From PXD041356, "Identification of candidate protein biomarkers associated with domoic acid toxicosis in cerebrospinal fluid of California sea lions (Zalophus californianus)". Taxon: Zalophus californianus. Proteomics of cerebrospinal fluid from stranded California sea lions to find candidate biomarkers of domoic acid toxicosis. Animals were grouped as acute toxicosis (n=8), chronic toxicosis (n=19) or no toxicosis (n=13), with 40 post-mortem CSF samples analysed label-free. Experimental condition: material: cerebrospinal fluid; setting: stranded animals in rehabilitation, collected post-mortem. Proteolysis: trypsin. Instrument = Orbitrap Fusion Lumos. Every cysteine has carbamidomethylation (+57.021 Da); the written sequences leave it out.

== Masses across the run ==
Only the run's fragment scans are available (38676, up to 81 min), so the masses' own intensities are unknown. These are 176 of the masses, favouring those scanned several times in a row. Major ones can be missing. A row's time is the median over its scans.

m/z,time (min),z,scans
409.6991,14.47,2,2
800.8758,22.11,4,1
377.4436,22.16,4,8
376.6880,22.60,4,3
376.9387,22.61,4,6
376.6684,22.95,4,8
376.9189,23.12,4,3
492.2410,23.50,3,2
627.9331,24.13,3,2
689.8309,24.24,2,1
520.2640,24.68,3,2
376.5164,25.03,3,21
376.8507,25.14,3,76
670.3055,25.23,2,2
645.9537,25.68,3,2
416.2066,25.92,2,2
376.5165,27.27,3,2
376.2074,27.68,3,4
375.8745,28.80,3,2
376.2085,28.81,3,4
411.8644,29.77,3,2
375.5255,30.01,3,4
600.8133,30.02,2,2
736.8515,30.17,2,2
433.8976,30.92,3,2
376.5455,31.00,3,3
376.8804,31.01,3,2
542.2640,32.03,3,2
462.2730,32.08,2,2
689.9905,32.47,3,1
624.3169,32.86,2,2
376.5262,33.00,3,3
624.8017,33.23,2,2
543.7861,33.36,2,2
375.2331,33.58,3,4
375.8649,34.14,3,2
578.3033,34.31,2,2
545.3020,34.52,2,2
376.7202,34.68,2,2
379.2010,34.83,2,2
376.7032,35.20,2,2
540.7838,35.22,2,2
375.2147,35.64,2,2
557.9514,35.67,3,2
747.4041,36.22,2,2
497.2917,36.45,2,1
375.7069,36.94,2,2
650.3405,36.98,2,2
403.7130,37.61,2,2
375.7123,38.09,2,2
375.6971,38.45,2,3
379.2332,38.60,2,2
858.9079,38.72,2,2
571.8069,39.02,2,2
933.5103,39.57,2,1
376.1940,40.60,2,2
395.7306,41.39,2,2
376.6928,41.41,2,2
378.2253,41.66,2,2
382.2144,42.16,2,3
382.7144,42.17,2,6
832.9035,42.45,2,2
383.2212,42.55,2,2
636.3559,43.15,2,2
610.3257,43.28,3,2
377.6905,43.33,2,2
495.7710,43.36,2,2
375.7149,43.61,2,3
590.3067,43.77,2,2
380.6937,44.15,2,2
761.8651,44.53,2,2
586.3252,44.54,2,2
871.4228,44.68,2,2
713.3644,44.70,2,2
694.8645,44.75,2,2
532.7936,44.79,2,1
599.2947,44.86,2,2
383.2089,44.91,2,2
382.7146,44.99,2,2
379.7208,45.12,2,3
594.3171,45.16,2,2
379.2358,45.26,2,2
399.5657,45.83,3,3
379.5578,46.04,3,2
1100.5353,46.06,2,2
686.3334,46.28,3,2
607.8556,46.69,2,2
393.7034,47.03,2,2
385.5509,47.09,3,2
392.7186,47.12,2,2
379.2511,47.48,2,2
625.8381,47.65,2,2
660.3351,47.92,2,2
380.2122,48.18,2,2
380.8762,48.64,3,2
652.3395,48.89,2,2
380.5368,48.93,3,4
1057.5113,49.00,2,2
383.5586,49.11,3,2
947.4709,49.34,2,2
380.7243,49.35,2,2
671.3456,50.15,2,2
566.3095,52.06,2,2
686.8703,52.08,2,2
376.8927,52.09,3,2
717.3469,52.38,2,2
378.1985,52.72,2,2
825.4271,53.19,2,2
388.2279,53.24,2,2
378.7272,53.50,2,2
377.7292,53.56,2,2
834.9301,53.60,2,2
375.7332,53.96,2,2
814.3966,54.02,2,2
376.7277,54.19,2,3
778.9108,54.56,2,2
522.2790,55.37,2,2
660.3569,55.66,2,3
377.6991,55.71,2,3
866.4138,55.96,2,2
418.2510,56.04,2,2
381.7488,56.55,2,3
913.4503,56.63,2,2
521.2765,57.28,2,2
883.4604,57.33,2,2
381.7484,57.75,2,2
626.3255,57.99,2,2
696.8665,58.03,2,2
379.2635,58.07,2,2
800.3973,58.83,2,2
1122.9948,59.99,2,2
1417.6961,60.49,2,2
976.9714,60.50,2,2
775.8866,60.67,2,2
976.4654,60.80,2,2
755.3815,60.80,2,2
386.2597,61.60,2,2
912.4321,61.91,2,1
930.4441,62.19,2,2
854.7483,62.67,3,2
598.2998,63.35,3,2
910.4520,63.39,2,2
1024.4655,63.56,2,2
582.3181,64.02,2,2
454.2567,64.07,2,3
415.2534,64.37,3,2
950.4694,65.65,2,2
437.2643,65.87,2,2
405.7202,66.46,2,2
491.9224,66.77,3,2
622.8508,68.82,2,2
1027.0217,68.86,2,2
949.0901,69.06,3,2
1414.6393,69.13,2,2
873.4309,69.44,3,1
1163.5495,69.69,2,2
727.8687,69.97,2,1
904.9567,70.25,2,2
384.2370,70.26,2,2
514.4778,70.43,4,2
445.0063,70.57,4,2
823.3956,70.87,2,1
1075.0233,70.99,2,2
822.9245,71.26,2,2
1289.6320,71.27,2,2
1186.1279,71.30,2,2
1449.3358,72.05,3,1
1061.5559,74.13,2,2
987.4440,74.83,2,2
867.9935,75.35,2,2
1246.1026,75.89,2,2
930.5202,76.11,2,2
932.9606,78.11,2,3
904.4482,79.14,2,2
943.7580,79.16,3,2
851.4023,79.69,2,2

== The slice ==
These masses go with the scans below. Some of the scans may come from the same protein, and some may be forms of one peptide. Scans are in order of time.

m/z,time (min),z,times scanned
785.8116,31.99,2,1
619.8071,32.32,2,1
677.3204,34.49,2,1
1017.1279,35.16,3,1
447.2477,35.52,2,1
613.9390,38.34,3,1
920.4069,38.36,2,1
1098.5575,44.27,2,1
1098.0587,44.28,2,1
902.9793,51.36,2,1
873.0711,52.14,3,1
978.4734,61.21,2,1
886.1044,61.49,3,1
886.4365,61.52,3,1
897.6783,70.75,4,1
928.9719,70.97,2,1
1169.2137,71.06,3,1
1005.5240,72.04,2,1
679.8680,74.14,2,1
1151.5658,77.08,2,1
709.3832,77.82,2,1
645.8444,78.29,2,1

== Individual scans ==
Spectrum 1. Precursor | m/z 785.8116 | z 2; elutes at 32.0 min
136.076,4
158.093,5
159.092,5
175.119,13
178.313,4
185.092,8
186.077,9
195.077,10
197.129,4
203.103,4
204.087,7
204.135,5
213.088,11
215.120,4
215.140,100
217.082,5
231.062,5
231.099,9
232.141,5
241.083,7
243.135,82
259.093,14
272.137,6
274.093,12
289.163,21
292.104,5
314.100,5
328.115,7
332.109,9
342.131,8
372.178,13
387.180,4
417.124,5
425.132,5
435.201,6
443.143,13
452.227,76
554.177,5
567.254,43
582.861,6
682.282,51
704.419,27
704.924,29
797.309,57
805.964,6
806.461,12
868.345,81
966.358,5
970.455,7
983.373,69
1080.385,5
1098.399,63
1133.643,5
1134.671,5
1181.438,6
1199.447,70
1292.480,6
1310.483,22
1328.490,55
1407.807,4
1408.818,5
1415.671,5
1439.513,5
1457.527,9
Fragment assignments: 175.119 y1; 232.141 y2; 289.163 y3; 452.227 y4; 567.254 y5; 682.282 y6; 797.309 y7; 868.345 y8; 983.373 y9; 1098.399 y10; 1199.447 y11; 1328.490 y12; 1457.527 y13; 243.135 b2; 372.178 b3; 158.093 y1-NH3; 272.137 y3-NH3; 435.201 y4-NH3; 1080.385 y10-H2O; 1181.438 y11-H2O; 1310.483 y12-H2O; 1439.513 y13-H2O; 215.140 a2; 203.103 int(ET-CO); 213.088 int(ET-H2O); 217.082 int(TD); 231.062 int(DD); 231.099 int(ET); 241.083 int(EE-H2O); 259.093 int(EE); 314.100 int(TDD-H2O); 332.109 int(TDD); 417.124 int(DDAD); 136.076 immonium Y
Candidate peptides: {"LEETDDADDDYGGR": "confident"}

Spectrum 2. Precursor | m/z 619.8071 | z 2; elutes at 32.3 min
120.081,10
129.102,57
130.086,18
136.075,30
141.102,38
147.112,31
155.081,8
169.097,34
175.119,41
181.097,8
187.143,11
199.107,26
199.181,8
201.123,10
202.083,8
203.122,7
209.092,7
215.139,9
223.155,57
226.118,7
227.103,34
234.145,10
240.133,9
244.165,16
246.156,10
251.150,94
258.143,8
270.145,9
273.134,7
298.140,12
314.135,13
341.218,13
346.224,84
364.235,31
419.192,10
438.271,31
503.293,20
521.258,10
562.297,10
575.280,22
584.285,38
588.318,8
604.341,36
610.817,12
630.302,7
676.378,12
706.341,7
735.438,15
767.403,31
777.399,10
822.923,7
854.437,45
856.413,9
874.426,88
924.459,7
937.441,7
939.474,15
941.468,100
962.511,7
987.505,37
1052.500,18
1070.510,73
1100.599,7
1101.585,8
Fragment assignments: 175.119 y1; 503.293 y4; 604.341 y5; 767.403 y6; 854.437 y7; 941.468 y8; 1070.510 y9; 584.285 y10++; 169.097 b2; 298.140 b3; 1052.500 y9-H2O; 575.280 y10-H2O++; 141.102 a2; 270.145 a3; 314.135 int(PES); 136.075 immonium Y
Candidate peptides: {"APESSYTSIQR": "confident"}
Probably mixed in: HLIPAANTGESK, charge 2, m/z 619.33; its peaks: 147.112 y1; 234.145 y2; 251.150 b2; 364.235 b3; 521.258 y5; 706.341 y7; 874.426 y9; 987.505 y10; 1100.599 y11

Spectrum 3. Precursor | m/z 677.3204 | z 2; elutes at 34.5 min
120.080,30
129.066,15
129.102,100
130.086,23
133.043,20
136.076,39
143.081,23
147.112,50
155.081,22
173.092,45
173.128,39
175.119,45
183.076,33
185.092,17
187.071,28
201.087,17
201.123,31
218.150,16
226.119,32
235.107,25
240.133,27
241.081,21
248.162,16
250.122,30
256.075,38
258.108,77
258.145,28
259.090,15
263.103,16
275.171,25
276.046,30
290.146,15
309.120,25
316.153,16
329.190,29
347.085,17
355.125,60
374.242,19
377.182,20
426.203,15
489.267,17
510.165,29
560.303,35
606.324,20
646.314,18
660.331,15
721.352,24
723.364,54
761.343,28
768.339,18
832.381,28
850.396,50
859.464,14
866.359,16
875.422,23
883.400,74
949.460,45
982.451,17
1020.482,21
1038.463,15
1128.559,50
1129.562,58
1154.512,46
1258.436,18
Fragment assignments: 175.119 y1; 329.190 y3; 646.314 y6; 875.422 y8; 201.123 b2; 316.153 b3; 1020.482 y9-H2O; 173.128 a2; 136.076 immonium Y
Candidate peptides: {"SLDYTQTSEPGR": "likely"}

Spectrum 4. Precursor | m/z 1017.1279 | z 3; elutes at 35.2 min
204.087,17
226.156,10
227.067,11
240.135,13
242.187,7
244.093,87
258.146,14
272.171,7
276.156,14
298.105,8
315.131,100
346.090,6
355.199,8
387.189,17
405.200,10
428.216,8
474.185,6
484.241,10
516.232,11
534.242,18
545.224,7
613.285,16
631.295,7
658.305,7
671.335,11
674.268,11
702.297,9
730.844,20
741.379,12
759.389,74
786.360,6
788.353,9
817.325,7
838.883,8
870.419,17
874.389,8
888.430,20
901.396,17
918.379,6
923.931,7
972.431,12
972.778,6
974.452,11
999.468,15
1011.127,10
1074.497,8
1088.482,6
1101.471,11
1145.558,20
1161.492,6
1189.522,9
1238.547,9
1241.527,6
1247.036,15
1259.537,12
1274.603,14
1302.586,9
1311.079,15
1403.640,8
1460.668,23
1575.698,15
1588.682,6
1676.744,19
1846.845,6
Fragment assignments: none
Candidate peptides: no confident match

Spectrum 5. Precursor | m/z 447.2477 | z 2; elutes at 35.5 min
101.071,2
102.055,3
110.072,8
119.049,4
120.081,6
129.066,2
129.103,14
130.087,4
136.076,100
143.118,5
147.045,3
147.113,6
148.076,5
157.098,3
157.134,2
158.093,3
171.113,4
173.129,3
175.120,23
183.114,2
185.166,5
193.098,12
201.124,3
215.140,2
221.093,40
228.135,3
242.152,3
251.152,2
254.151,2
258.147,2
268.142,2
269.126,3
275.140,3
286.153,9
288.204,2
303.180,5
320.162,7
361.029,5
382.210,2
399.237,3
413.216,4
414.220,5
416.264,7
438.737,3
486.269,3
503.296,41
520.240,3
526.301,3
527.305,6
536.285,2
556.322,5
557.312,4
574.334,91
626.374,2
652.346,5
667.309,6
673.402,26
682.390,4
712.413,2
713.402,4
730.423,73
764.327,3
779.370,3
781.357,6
Fragment assignments: 175.120 y1; 303.180 y2; 416.264 y3; 503.296 y4; 574.334 y5; 673.402 y6; 730.423 y7; 221.093 b2; 320.162 b3; 158.093 y1-NH3; 286.153 y2-NH3; 399.237 y3-NH3; 486.269 y4-NH3; 556.322 y5-H2O; 557.312 y5-NH3; 712.413 y7-H2O; 713.402 y7-NH3; 193.098 a2; 438.737 prec-NH3++; 129.103 int(GV-CO); 143.118 int(VA-CO); 157.098 int(GV); 171.113 int(VA); 173.129 int(SL-CO); 183.114 int(SL-H2O); 201.124 int(SL); 228.135 int(GVA); 242.152 int(LQ); 258.147 int(VAS); 101.071 immonium Q; 136.076 immonium Y
Candidate peptides: {"YGVASLQR": "confident"}

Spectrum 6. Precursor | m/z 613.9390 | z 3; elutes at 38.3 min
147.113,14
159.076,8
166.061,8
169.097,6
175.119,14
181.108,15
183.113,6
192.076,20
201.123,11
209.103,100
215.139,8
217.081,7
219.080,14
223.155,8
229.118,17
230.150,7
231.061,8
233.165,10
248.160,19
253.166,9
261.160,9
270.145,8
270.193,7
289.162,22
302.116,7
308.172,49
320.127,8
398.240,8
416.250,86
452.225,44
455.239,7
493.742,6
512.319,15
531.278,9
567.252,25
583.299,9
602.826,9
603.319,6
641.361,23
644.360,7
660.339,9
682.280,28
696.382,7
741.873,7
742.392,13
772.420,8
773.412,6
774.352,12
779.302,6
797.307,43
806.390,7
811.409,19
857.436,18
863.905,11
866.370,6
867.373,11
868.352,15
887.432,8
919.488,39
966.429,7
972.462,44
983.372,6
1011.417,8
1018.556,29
Relative to scan 1, this peptide measures about 269.19 Da heavier. Shared peaks include that scan's y1, y3, y4, y5, y6, y7 and y9. Moved by the same mass: scan 1's b2 to 512.319 (b4 here), b3 to 641.361 (b5 here).
Fragment assignments: 175.119 y1; 289.162 y3; 452.225 y4; 567.252 y5; 682.280 y6; 797.307 y7; 983.372 y9; 270.193 b2; 512.319 b4; 641.361 b5; 857.436 b7; 972.462 b8; 779.302 y7-H2O; 253.166 b2-NH3
Candidate peptides: {"IRLEETDDADDDYGGR": "confident"}
Probably mixed in: AHVFQIDPATK, charge 2, m/z 613.83; its peaks: 147.113 y1; 209.103 b2; 248.160 y2; 308.172 b3; 416.250 y4; 455.239 b4; 531.278 y5; 583.299 b5; 644.360 y6; 696.382 b6; 772.420 y7; 811.409 b7; 919.488 y8; 1018.556 y9

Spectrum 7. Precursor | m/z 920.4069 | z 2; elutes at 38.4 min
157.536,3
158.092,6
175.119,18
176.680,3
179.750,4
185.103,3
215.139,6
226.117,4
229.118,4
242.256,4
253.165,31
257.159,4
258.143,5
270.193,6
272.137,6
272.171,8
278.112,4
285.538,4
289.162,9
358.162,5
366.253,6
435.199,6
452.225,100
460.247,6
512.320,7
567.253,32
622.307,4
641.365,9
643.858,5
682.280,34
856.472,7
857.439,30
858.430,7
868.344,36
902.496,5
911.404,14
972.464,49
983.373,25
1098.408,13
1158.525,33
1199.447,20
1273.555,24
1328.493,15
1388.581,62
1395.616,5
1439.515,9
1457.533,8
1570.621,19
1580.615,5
Same neutral mass as scan 6, at another charge and at about the same time. Recurring here: that scan's b7, b8, y1, y3, y4, y5, y6 and y9.
Fragment assignments: 175.119 y1; 289.162 y3; 452.225 y4; 567.253 y5; 682.280 y6; 868.344 y8; 983.373 y9; 1098.408 y10; 1199.447 y11; 1328.493 y12; 1457.533 y13; 1570.621 y14; 270.193 b2; 512.320 b4; 641.365 b5; 857.439 b7; 972.464 b8; 1158.525 b10; 1273.555 b11; 1388.581 b12; 158.092 y1-NH3; 272.137 y3-NH3; 435.199 y4-NH3; 1439.515 y13-H2O; 253.165 b2-NH3; 366.253 b3-NH3; 911.404 prec-H2O++; 278.112 int(YGG)
Candidate peptides: {"IRLEETDDADDDYGGR": "confident"}

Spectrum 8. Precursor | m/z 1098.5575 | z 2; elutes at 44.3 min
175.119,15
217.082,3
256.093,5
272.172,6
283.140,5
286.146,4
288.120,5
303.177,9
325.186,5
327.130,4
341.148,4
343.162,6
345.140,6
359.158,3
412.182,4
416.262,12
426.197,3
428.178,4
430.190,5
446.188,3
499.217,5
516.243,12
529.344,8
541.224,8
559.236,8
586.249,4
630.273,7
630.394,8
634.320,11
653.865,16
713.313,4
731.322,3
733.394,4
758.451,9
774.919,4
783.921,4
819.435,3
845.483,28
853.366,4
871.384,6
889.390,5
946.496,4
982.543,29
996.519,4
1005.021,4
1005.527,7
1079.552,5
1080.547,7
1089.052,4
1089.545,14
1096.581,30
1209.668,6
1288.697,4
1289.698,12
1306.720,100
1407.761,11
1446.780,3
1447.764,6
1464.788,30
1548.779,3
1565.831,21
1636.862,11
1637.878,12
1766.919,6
Fragment assignments: 175.119 y1; 303.177 y2; 416.262 y3; 529.344 y4; 630.394 y5; 758.451 y6; 845.483 y7; 982.543 y8; 1096.581 y9; 1209.668 y10; 1306.720 y11; 653.865 y11++; 1407.761 y12; 1464.788 y13; 1565.831 y14; 1636.862 y15; 1005.021 y19++; 343.162 b4; 430.190 b5; 559.236 b6; 630.273 b7; 731.322 b8; 889.390 b10; 1079.552 y9-NH3; 1288.697 y11-H2O; 1289.698 y11-NH3; 1446.780 y13-H2O; 1447.764 y13-NH3; 996.519 y19-NH3++; 412.182 b5-H2O; 541.224 b6-H2O; 713.313 b8-H2O; 871.384 b10-H2O; 1089.052 prec-H2O++; 1089.545 prec-NH3++; 217.082 int(SE); 288.120 int(SEA); 325.186 int(PIN); 345.140 int(GSEA); 359.158 int(DVGS); 1005.527 y19++ isotope; 1080.547 y9-NH3 isotope; 1637.878 y15 isotope
Candidate peptides: {"ADVGSEATGTPINHSQTLLQR with an M+1 precursor": "confident"}

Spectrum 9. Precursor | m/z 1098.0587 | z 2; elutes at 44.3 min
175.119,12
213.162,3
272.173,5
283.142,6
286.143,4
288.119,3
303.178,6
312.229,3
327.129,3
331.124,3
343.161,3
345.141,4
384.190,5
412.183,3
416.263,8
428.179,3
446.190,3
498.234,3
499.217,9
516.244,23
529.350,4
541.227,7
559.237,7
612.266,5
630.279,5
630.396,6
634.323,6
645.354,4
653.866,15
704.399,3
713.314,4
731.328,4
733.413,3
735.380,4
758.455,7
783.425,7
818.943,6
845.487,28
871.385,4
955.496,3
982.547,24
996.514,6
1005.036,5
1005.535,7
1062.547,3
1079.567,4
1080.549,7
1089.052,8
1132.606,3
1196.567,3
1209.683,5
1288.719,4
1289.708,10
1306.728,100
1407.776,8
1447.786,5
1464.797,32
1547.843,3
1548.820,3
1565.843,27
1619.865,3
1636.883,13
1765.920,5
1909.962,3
Fragment assignments: 175.119 y1; 303.178 y2; 416.263 y3; 529.350 y4; 630.396 y5; 758.455 y6; 845.487 y7; 982.547 y8; 1209.683 y10; 1306.728 y11; 653.866 y11++; 1407.776 y12; 704.399 y12++; 1464.797 y13; 1565.843 y14; 783.425 y14++; 1636.883 y15; 818.943 y15++; 1765.920 y16; 1909.962 y18; 955.496 y18++; 1005.036 y19++; 1062.547 y20++; 286.143 b3; 343.161 b4; 559.237 b6; 630.279 b7; 731.328 b8; 1079.567 y9-NH3; 1288.719 y11-H2O; 1289.708 y11-NH3; 645.354 y11-NH3++; 1447.786 y13-NH3; 1547.843 y14-H2O; 1548.820 y14-NH3; 1619.865 y15-NH3; 996.514 y19-NH3++; 412.183 b5-H2O; 541.227 b6-H2O; 612.266 b7-H2O; 713.314 b8-H2O; 871.385 b10-H2O; 1196.567 b13-NH3; 1089.052 prec-H2O++; 288.119 int(SEA); 345.141 int(GSEA); 1005.535 y19++ isotope
Candidate peptides: {"ADVGSEATGTPINHSQTLLQR": "confident"}

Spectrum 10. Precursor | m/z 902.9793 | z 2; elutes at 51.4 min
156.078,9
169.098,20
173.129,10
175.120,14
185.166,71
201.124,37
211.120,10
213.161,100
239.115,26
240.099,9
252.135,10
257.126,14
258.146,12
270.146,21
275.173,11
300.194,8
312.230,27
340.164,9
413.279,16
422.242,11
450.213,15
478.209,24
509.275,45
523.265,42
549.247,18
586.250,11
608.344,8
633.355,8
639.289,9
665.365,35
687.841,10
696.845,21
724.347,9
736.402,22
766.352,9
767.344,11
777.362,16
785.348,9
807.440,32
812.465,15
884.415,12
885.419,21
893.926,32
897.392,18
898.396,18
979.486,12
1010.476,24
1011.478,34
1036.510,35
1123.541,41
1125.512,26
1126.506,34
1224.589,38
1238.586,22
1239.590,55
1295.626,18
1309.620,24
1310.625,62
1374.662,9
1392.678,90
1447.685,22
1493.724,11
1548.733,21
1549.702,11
Fragment assignments: 275.173 y2; 422.242 y3; 509.275 y4; 608.344 y5; 665.365 y6; 736.402 y7; 807.440 y8; 979.486 y10; 1036.510 y11; 1123.541 y12; 1224.589 y13; 1295.626 y14; 1392.678 y15; 696.845 y15++; 1493.724 y16; 213.161 b2; 312.230 b3; 413.279 b4; 258.146 y2-NH3; 1374.662 y15-H2O; 687.841 y15-H2O++; 185.166 a2; 169.098 int(PA); 173.129 int(VT-CO); 201.124 int(VT); 252.135 int(TPA-H2O); 270.146 int(TPA); 300.194 int(VVT)
Candidate peptides: {"LVVTPATSGGDAAGVSFQK": "confident"}
Probably mixed in: QQTHALDIMQDSFNR, charge 2, m/z 902.43; its peaks: 175.120 y1; 257.126 b2; 523.265 y4; 766.352 y6; 897.392 y7; 1010.476 y8; 1125.512 y9; 1238.586 y10; 1309.620 y11

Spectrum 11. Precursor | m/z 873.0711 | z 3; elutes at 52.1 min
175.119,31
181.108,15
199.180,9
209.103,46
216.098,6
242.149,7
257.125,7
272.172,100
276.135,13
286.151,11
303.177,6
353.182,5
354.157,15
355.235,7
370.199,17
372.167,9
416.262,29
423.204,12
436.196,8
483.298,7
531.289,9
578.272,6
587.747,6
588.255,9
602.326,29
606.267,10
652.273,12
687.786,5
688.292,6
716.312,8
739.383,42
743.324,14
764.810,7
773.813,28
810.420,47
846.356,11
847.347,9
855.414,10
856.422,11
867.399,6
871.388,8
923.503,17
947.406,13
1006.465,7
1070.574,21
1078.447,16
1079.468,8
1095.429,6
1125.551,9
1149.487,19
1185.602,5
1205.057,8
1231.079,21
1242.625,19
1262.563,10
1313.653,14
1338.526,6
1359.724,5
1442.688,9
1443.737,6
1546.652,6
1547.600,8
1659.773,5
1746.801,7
Fragment assignments: 175.119 y1; 303.177 y2; 416.262 y3; 531.289 y4; 602.326 y5; 739.383 y6; 370.199 y6++; 810.420 y7; 923.503 y8; 1070.574 y9; 1185.602 y10; 1242.625 y11; 1313.653 y12; 1442.688 y13; 209.103 b2; 372.167 b3; 606.267 b5; 743.324 b6; 871.388 b7; 436.196 b7++; 587.747 b10++; 652.273 b11++; 687.786 b12++; 773.813 b14++; 847.347 b15++; 286.151 y2-NH3; 354.157 b3-H2O; 588.255 b5-H2O; 764.810 b14-H2O++; 181.108 a2; 578.272 a5; 216.098 int(QS); 242.149 int(LQ); 688.292 b12++ isotope
Candidate peptides: {"HAYSFHQSSEEAGDFLAHADLQR with an M+1 precursor": "confident"}

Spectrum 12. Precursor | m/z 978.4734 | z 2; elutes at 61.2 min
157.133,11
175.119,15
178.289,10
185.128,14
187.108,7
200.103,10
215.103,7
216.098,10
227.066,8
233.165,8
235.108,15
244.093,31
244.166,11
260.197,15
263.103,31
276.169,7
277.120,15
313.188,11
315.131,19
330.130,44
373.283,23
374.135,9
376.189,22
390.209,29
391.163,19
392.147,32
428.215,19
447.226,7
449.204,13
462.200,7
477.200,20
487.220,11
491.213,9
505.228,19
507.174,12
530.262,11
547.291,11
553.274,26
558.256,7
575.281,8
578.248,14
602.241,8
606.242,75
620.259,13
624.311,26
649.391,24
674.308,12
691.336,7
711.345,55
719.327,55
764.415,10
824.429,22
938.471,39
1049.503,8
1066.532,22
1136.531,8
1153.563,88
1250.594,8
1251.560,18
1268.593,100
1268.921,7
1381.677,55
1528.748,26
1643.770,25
Fragment assignments: 175.119 y1; 276.169 y2; 390.209 y3; 553.274 y4; 624.311 y5; 711.345 y6; 824.429 y7; 938.471 y8; 1066.532 y9; 1153.563 y10; 1268.593 y11; 1381.677 y12; 691.336 y12++; 1528.748 y13; 1643.770 y14; 185.128 b2; 313.188 b3; 428.215 b4; 575.281 b5; 1049.503 y9-NH3; 1136.531 y10-NH3; 1251.560 y11-NH3; 558.256 b5-NH3; 157.133 a2; 547.291 a5; 200.103 int(AQ); 216.098 int(SQ); 235.108 int(AY); 244.093 int(QD); 263.103 int(DF); 315.131 int(AQD); 376.189 int(DFL); 391.163 int(QDF); 462.200 int(AQDF); 491.213 int(DFLD)
Candidate peptides: {"LAQDFLDSQNLSAYNTR": "probable"}

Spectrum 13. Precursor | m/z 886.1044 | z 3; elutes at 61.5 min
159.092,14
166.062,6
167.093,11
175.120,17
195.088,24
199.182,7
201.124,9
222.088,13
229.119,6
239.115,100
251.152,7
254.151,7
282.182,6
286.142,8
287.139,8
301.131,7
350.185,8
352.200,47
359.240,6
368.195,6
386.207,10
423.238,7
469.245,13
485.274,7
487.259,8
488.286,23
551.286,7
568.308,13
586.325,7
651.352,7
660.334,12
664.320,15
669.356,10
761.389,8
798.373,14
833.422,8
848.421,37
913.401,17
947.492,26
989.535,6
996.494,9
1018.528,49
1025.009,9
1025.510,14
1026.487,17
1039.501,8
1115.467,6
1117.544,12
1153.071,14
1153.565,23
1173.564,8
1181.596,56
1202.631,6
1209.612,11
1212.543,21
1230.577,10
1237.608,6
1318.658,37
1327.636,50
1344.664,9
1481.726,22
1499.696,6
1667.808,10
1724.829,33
Fragment assignments: 175.120 y1; 359.240 y3; 488.286 y4; 660.334 y6; 761.389 y7; 848.421 y8; 947.492 y9; 1018.528 y10; 1181.596 y11; 1318.658 y12; 1481.726 y13; 1667.808 y14; 1724.829 y15; 996.494 y18++; 1025.009 y19++; 1117.544 y22++; 1153.071 y23++; 1209.612 y24++; 239.115 b2; 352.200 b3; 423.238 b4; 833.422 b10; 989.535 b12; 251.152 int(HL); 301.131 int(YH); 159.092 immonium W; 1025.510 y19++ isotope; 1153.565 y23++ isotope
Candidate peptides: {"THLAGGAGPAVGWYHYAVSTGDEALR": "confident"}

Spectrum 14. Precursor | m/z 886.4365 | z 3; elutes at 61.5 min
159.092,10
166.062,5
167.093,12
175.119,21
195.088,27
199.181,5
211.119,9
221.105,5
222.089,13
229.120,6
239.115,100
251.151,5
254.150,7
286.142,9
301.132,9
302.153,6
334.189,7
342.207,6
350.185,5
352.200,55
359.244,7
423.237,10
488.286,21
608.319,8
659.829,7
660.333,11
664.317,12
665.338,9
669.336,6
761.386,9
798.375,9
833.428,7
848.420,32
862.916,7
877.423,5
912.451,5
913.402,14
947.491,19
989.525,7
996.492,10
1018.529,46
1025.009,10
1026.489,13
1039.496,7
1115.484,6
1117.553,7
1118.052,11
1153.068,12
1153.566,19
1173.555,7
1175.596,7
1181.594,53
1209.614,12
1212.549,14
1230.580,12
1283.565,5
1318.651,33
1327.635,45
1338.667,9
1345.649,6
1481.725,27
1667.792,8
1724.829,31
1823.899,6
Fragment assignments: 175.119 y1; 359.244 y3; 488.286 y4; 660.333 y6; 761.386 y7; 848.420 y8; 947.491 y9; 1018.529 y10; 1181.594 y11; 1318.651 y12; 659.829 y12++; 1481.725 y13; 1667.792 y14; 1724.829 y15; 862.916 y15++; 1823.899 y16; 912.451 y16++; 996.492 y18++; 1025.009 y19++; 1117.553 y22++; 1153.068 y23++; 1209.614 y24++; 239.115 b2; 352.200 b3; 423.237 b4; 608.319 b7; 665.338 b8; 833.428 b10; 989.525 b12; 1175.596 b13; 1338.667 b14; 221.105 b2-H2O; 334.189 b3-H2O; 211.119 a2; 251.151 int(HL); 301.132 int(YH); 159.092 immonium W; 1118.052 y22++ isotope; 1153.566 y23++ isotope
Candidate peptides: {"THLAGGAGPAVGWYHYAVSTGDEALR with an M+1 precursor": "confident"}

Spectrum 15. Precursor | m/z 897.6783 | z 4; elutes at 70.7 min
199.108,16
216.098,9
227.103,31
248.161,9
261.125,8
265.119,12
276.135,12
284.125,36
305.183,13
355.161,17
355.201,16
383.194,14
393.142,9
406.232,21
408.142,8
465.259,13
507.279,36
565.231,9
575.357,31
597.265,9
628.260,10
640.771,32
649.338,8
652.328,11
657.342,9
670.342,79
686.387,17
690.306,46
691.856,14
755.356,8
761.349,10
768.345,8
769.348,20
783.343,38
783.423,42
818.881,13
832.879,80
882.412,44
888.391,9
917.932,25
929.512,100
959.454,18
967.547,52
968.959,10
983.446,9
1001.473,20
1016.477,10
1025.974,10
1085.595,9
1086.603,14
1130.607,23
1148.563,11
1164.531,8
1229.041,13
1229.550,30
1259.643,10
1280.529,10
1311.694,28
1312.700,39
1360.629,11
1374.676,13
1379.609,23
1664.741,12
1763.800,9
Fragment assignments: none
Candidate peptides: unidentified

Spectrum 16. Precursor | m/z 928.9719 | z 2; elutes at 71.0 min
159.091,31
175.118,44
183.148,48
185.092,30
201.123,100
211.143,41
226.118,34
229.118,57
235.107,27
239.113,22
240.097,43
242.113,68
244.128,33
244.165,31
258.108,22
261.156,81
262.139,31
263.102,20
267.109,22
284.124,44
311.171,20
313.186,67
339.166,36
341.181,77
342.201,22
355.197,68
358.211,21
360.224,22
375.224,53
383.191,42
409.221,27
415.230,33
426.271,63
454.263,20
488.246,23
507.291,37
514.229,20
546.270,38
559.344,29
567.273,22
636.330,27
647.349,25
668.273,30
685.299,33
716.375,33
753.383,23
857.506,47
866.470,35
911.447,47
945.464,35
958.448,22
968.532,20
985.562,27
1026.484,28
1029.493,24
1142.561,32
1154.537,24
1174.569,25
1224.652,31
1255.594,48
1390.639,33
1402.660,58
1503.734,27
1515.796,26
Fragment assignments: 261.156 y2; 360.224 y3; 507.291 y4; 636.330 y5; 911.447 y7; 1026.484 y8; 1154.537 y9; 1255.594 y10; 1402.660 y11; 211.143 b2; 355.197 b4; 454.263 b5; 945.464 b9; 244.128 y2-NH3; 183.148 a2; 426.271 a5; 242.113 int(PSG); 341.181 int(PSGV); 488.246 int(PSGVF)
Candidate peptides: {"LPSGVFTQDFQEFVNK with an M+1 precursor": "confident"}

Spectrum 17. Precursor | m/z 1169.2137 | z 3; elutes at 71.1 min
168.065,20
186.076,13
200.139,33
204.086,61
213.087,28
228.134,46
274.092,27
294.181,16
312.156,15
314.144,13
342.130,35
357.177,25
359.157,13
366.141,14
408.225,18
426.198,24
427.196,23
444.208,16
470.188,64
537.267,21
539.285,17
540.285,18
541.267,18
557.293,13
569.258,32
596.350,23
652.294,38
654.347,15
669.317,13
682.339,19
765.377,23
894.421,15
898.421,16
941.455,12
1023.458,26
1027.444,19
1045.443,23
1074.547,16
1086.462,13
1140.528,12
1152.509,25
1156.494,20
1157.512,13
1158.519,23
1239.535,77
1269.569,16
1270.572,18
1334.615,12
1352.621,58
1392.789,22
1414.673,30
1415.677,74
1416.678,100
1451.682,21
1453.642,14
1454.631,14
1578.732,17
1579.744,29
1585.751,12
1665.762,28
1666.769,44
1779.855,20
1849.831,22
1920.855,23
Fragment assignments: 294.181 y2; 408.225 y3; 537.267 y4; 652.294 y5; 765.377 y6; 894.421 y7; 1023.458 y8; 1152.509 y9; 1239.535 y10; 1352.621 y11; 1451.682 y12; 1579.744 y13; 1920.855 y16; 1045.443 b10; 1158.519 b11; 1334.615 y11-H2O; 1585.751 y27-H2O++; 427.196 b5-H2O; 669.317 b7-H2O; 1027.444 b10-H2O; 1140.528 b11-H2O; 1269.569 b12-NH3; 1453.642 b14-H2O; 1454.631 b14-NH3; 314.144 int(QAN); 342.130 int(PDE); 357.177 int(DQI); 359.157 int(TQE); 470.188 int(PDEQ); 569.258 int(PDEQV); 682.339 int(PDEQVL); 1270.572 b12-NH3 isotope
Candidate peptides: {"SAGTQELDDQIQANLPDEQVLSEEEIDENFK with an M+1 precursor": "probable", "SAGTQELDDQIQAN[+0.9840]LPDEQVLSEEEIDENFK": "unlikely"}
The 1 Da shift has two readings: isotope or deamidation.

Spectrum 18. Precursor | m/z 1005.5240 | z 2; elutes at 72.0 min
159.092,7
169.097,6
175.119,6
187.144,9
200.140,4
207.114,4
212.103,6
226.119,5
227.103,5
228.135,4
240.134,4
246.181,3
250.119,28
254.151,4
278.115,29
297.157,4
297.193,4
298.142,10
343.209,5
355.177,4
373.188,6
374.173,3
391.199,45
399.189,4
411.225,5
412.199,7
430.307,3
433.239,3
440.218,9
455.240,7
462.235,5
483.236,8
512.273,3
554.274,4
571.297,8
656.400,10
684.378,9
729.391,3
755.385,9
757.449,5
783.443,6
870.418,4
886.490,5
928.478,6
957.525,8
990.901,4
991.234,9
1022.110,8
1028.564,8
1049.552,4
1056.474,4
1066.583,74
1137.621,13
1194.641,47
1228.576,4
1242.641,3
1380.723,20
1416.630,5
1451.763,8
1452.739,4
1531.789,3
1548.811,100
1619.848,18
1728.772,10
Fragment assignments: 175.119 y1; 343.209 y3; 571.297 y5; 684.378 y6; 783.443 y7; 1066.583 y9; 1137.621 y10; 1194.641 y11; 1380.723 y12; 1451.763 y13; 1548.811 y14; 1619.848 y15; 278.115 b2; 391.199 b3; 462.235 b4; 554.274 y5-NH3; 1049.552 y9-NH3; 1531.789 y14-NH3; 373.188 b3-H2O; 374.173 b3-NH3; 250.119 a2; 169.097 int(AP); 200.140 int(IN-CO); 212.103 int(NP); 226.119 int(GAP); 228.135 int(IN); 240.134 int(APA); 355.177 int(PAW); 412.199 int(PAWG); 483.236 int(PAWGA); 159.092 immonium W
Candidate peptides: {"NYLAPAWGAPWVINNPAR": "confident"}
Probably mixed in: SFQGPVLIGSSQGGVNIEDVAAETPEAIVK, charge 3, m/z 1004.86; its peaks: 246.181 y2; 430.307 y4; 656.400 y6; 729.391 b7; 757.449 y7; 886.490 y8; 957.525 y9; 1028.564 y10

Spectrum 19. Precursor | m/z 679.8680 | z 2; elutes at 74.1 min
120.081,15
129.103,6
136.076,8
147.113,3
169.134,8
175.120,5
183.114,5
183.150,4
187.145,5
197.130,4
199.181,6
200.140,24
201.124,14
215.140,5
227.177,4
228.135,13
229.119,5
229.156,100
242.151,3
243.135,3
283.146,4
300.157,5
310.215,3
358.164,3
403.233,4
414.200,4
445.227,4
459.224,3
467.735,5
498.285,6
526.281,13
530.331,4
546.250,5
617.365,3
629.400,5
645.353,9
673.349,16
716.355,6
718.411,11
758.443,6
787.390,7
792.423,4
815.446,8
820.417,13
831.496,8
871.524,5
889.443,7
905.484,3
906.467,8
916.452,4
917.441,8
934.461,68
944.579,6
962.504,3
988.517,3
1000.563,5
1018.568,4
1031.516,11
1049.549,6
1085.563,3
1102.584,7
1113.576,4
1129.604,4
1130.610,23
Fragment assignments: 530.331 y4; 629.400 y5; 758.443 y6; 871.524 y7; 1000.563 y8; 1129.604 y9; 229.119 b2; 358.164 b3; 201.124 a2; 1130.610 y9 isotope
Candidate peptides: {"DLEELEVILRE with an M+1 precursor": "probable"}

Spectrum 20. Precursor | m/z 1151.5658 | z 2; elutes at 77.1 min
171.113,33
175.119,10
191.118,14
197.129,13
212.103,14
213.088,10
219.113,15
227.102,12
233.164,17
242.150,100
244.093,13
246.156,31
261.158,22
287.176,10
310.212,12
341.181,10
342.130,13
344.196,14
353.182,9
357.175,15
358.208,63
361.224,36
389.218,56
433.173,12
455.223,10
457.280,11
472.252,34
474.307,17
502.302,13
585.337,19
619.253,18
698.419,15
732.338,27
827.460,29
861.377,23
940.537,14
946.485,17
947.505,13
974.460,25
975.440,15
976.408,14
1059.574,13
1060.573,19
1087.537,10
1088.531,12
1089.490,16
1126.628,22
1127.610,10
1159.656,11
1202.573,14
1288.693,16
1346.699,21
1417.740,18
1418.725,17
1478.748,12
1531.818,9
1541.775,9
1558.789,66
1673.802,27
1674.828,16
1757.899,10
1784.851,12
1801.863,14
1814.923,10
Fragment assignments: 175.119 y1; 246.156 y2; 947.505 y9; 1060.573 y10; 1159.656 y11; 1288.693 y12; 1417.740 y13
Candidate peptides: {"FPEDGPELEEVLTQ[+0.9840]LATADAR": "possible"}

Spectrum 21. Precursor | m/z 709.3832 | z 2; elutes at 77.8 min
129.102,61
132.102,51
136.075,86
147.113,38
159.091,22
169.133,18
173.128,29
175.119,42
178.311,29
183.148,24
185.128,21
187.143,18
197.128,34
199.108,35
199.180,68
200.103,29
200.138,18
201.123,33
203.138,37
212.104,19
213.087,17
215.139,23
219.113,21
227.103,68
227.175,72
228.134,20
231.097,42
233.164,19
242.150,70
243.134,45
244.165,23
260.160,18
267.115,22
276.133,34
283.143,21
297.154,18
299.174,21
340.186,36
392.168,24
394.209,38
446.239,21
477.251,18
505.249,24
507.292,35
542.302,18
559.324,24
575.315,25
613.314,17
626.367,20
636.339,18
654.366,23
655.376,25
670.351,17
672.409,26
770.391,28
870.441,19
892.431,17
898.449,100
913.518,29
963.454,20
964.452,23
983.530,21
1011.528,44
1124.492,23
Fragment assignments: 132.102 y1; 260.160 y2; 913.518 y8; 392.168 b3; 505.249 b4; 770.391 b7; 898.449 b8; 1011.528 b9; 242.150 y2-H2O; 243.134 y2-NH3; 477.251 a4; 297.154 int(PAQ); 394.209 int(PPAQ); 507.292 int(PPAQL); 654.366 int(PPAQLF); 136.075 immonium Y
Candidate peptides: {"YPMIPPAQLFQL": "confident"}

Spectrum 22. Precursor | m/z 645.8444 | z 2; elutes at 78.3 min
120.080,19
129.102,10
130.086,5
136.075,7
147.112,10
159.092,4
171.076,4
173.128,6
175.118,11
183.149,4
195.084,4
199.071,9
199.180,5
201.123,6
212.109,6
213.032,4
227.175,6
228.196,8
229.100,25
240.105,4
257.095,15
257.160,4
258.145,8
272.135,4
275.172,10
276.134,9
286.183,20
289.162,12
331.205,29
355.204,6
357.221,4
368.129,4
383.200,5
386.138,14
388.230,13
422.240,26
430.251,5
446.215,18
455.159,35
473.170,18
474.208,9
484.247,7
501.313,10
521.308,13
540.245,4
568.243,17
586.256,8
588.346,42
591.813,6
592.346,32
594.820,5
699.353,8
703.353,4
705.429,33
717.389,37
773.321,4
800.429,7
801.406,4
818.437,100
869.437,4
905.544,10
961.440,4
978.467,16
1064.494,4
Fragment assignments: 147.112 y1; 275.172 y2; 422.240 y3; 521.308 y4; 869.437 b9; 129.102 y1-H2O; 130.086 y1-NH3; 257.160 y2-H2O; 258.145 y2-NH3; 120.080 immonium F
Candidate peptides: {"LAGDNALDVFQK": "possible"}

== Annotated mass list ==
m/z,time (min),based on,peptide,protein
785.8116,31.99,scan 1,LEETDDADDDYGGR,CAPN1
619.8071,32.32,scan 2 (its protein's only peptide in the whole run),APESSYTSIQR,PAG1 (rests on one peptide)
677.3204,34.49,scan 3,SLDYTQTSEPGR (uncertain),"RMDN3, if the peptide is right"
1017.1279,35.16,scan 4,unknown,-
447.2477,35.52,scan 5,YGVASLQR,BTBD17
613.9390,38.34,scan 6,IRLEETDDADDDYGGR,CAPN1
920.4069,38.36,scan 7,IRLEETDDADDDYGGR,CAPN1
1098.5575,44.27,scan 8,ADVGSEATGTPINHSQTLLQR with an M+1 precursor,BTBD17
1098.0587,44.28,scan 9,ADVGSEATGTPINHSQTLLQR,BTBD17
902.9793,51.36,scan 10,LVVTPATSGGDAAGVSFQK,BTBD17
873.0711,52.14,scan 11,HAYSFHQSSEEAGDFLAHADLQR with an M+1 precursor,BTBD17
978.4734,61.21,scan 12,LAQDFLDSQNLSAYNTR,DPP3
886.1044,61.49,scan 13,THLAGGAGPAVGWYHYAVSTGDEALR,BTBD17
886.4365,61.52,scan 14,THLAGGAGPAVGWYHYAVSTGDEALR with an M+1 precursor,BTBD17
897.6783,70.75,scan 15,unknown,-
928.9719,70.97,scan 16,LPSGVFTQDFQEFVNK with an M+1 precursor,MAP2K2
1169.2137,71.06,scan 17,SAGTQELDDQIQANLPDEQVLSEEEIDENFK with an M+1 precursor,CAPN1
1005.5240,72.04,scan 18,NYLAPAWGAPWVINNPAR,BTBD17
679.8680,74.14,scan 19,DLEELEVILRE with an M+1 precursor,RMDN3
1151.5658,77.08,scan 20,FPEDGPELEEVLTQ[+0.9840]LATADAR (uncertain),"DPP3, if the peptide is right"
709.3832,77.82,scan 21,YPMIPPAQLFQL,BTBD17
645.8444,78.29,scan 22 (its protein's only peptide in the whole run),LAGDNALDVFQK (uncertain),"ALOX12, if the peptide is right (rests on one peptide)"

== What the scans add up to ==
- Scans 1, 6, 7 and 17: 3 peptides of Calpain-1 catalytic subunit (CAPN1, A0A6J2C0R7). These scans cover residues 399-414 and 519-549 of its 715 residues.
- Scans 5, 8, 9, 10, 11, 13, 14, 18 and 21: 7 peptides of BTB/POZ domain-containing protein 17 (BTBD17, A0A6J2AZJ1). These scans cover residues 32-52, 145-152, 160-185, 257-268, 315-332, 393-411 and 427-449 of its 478 residues.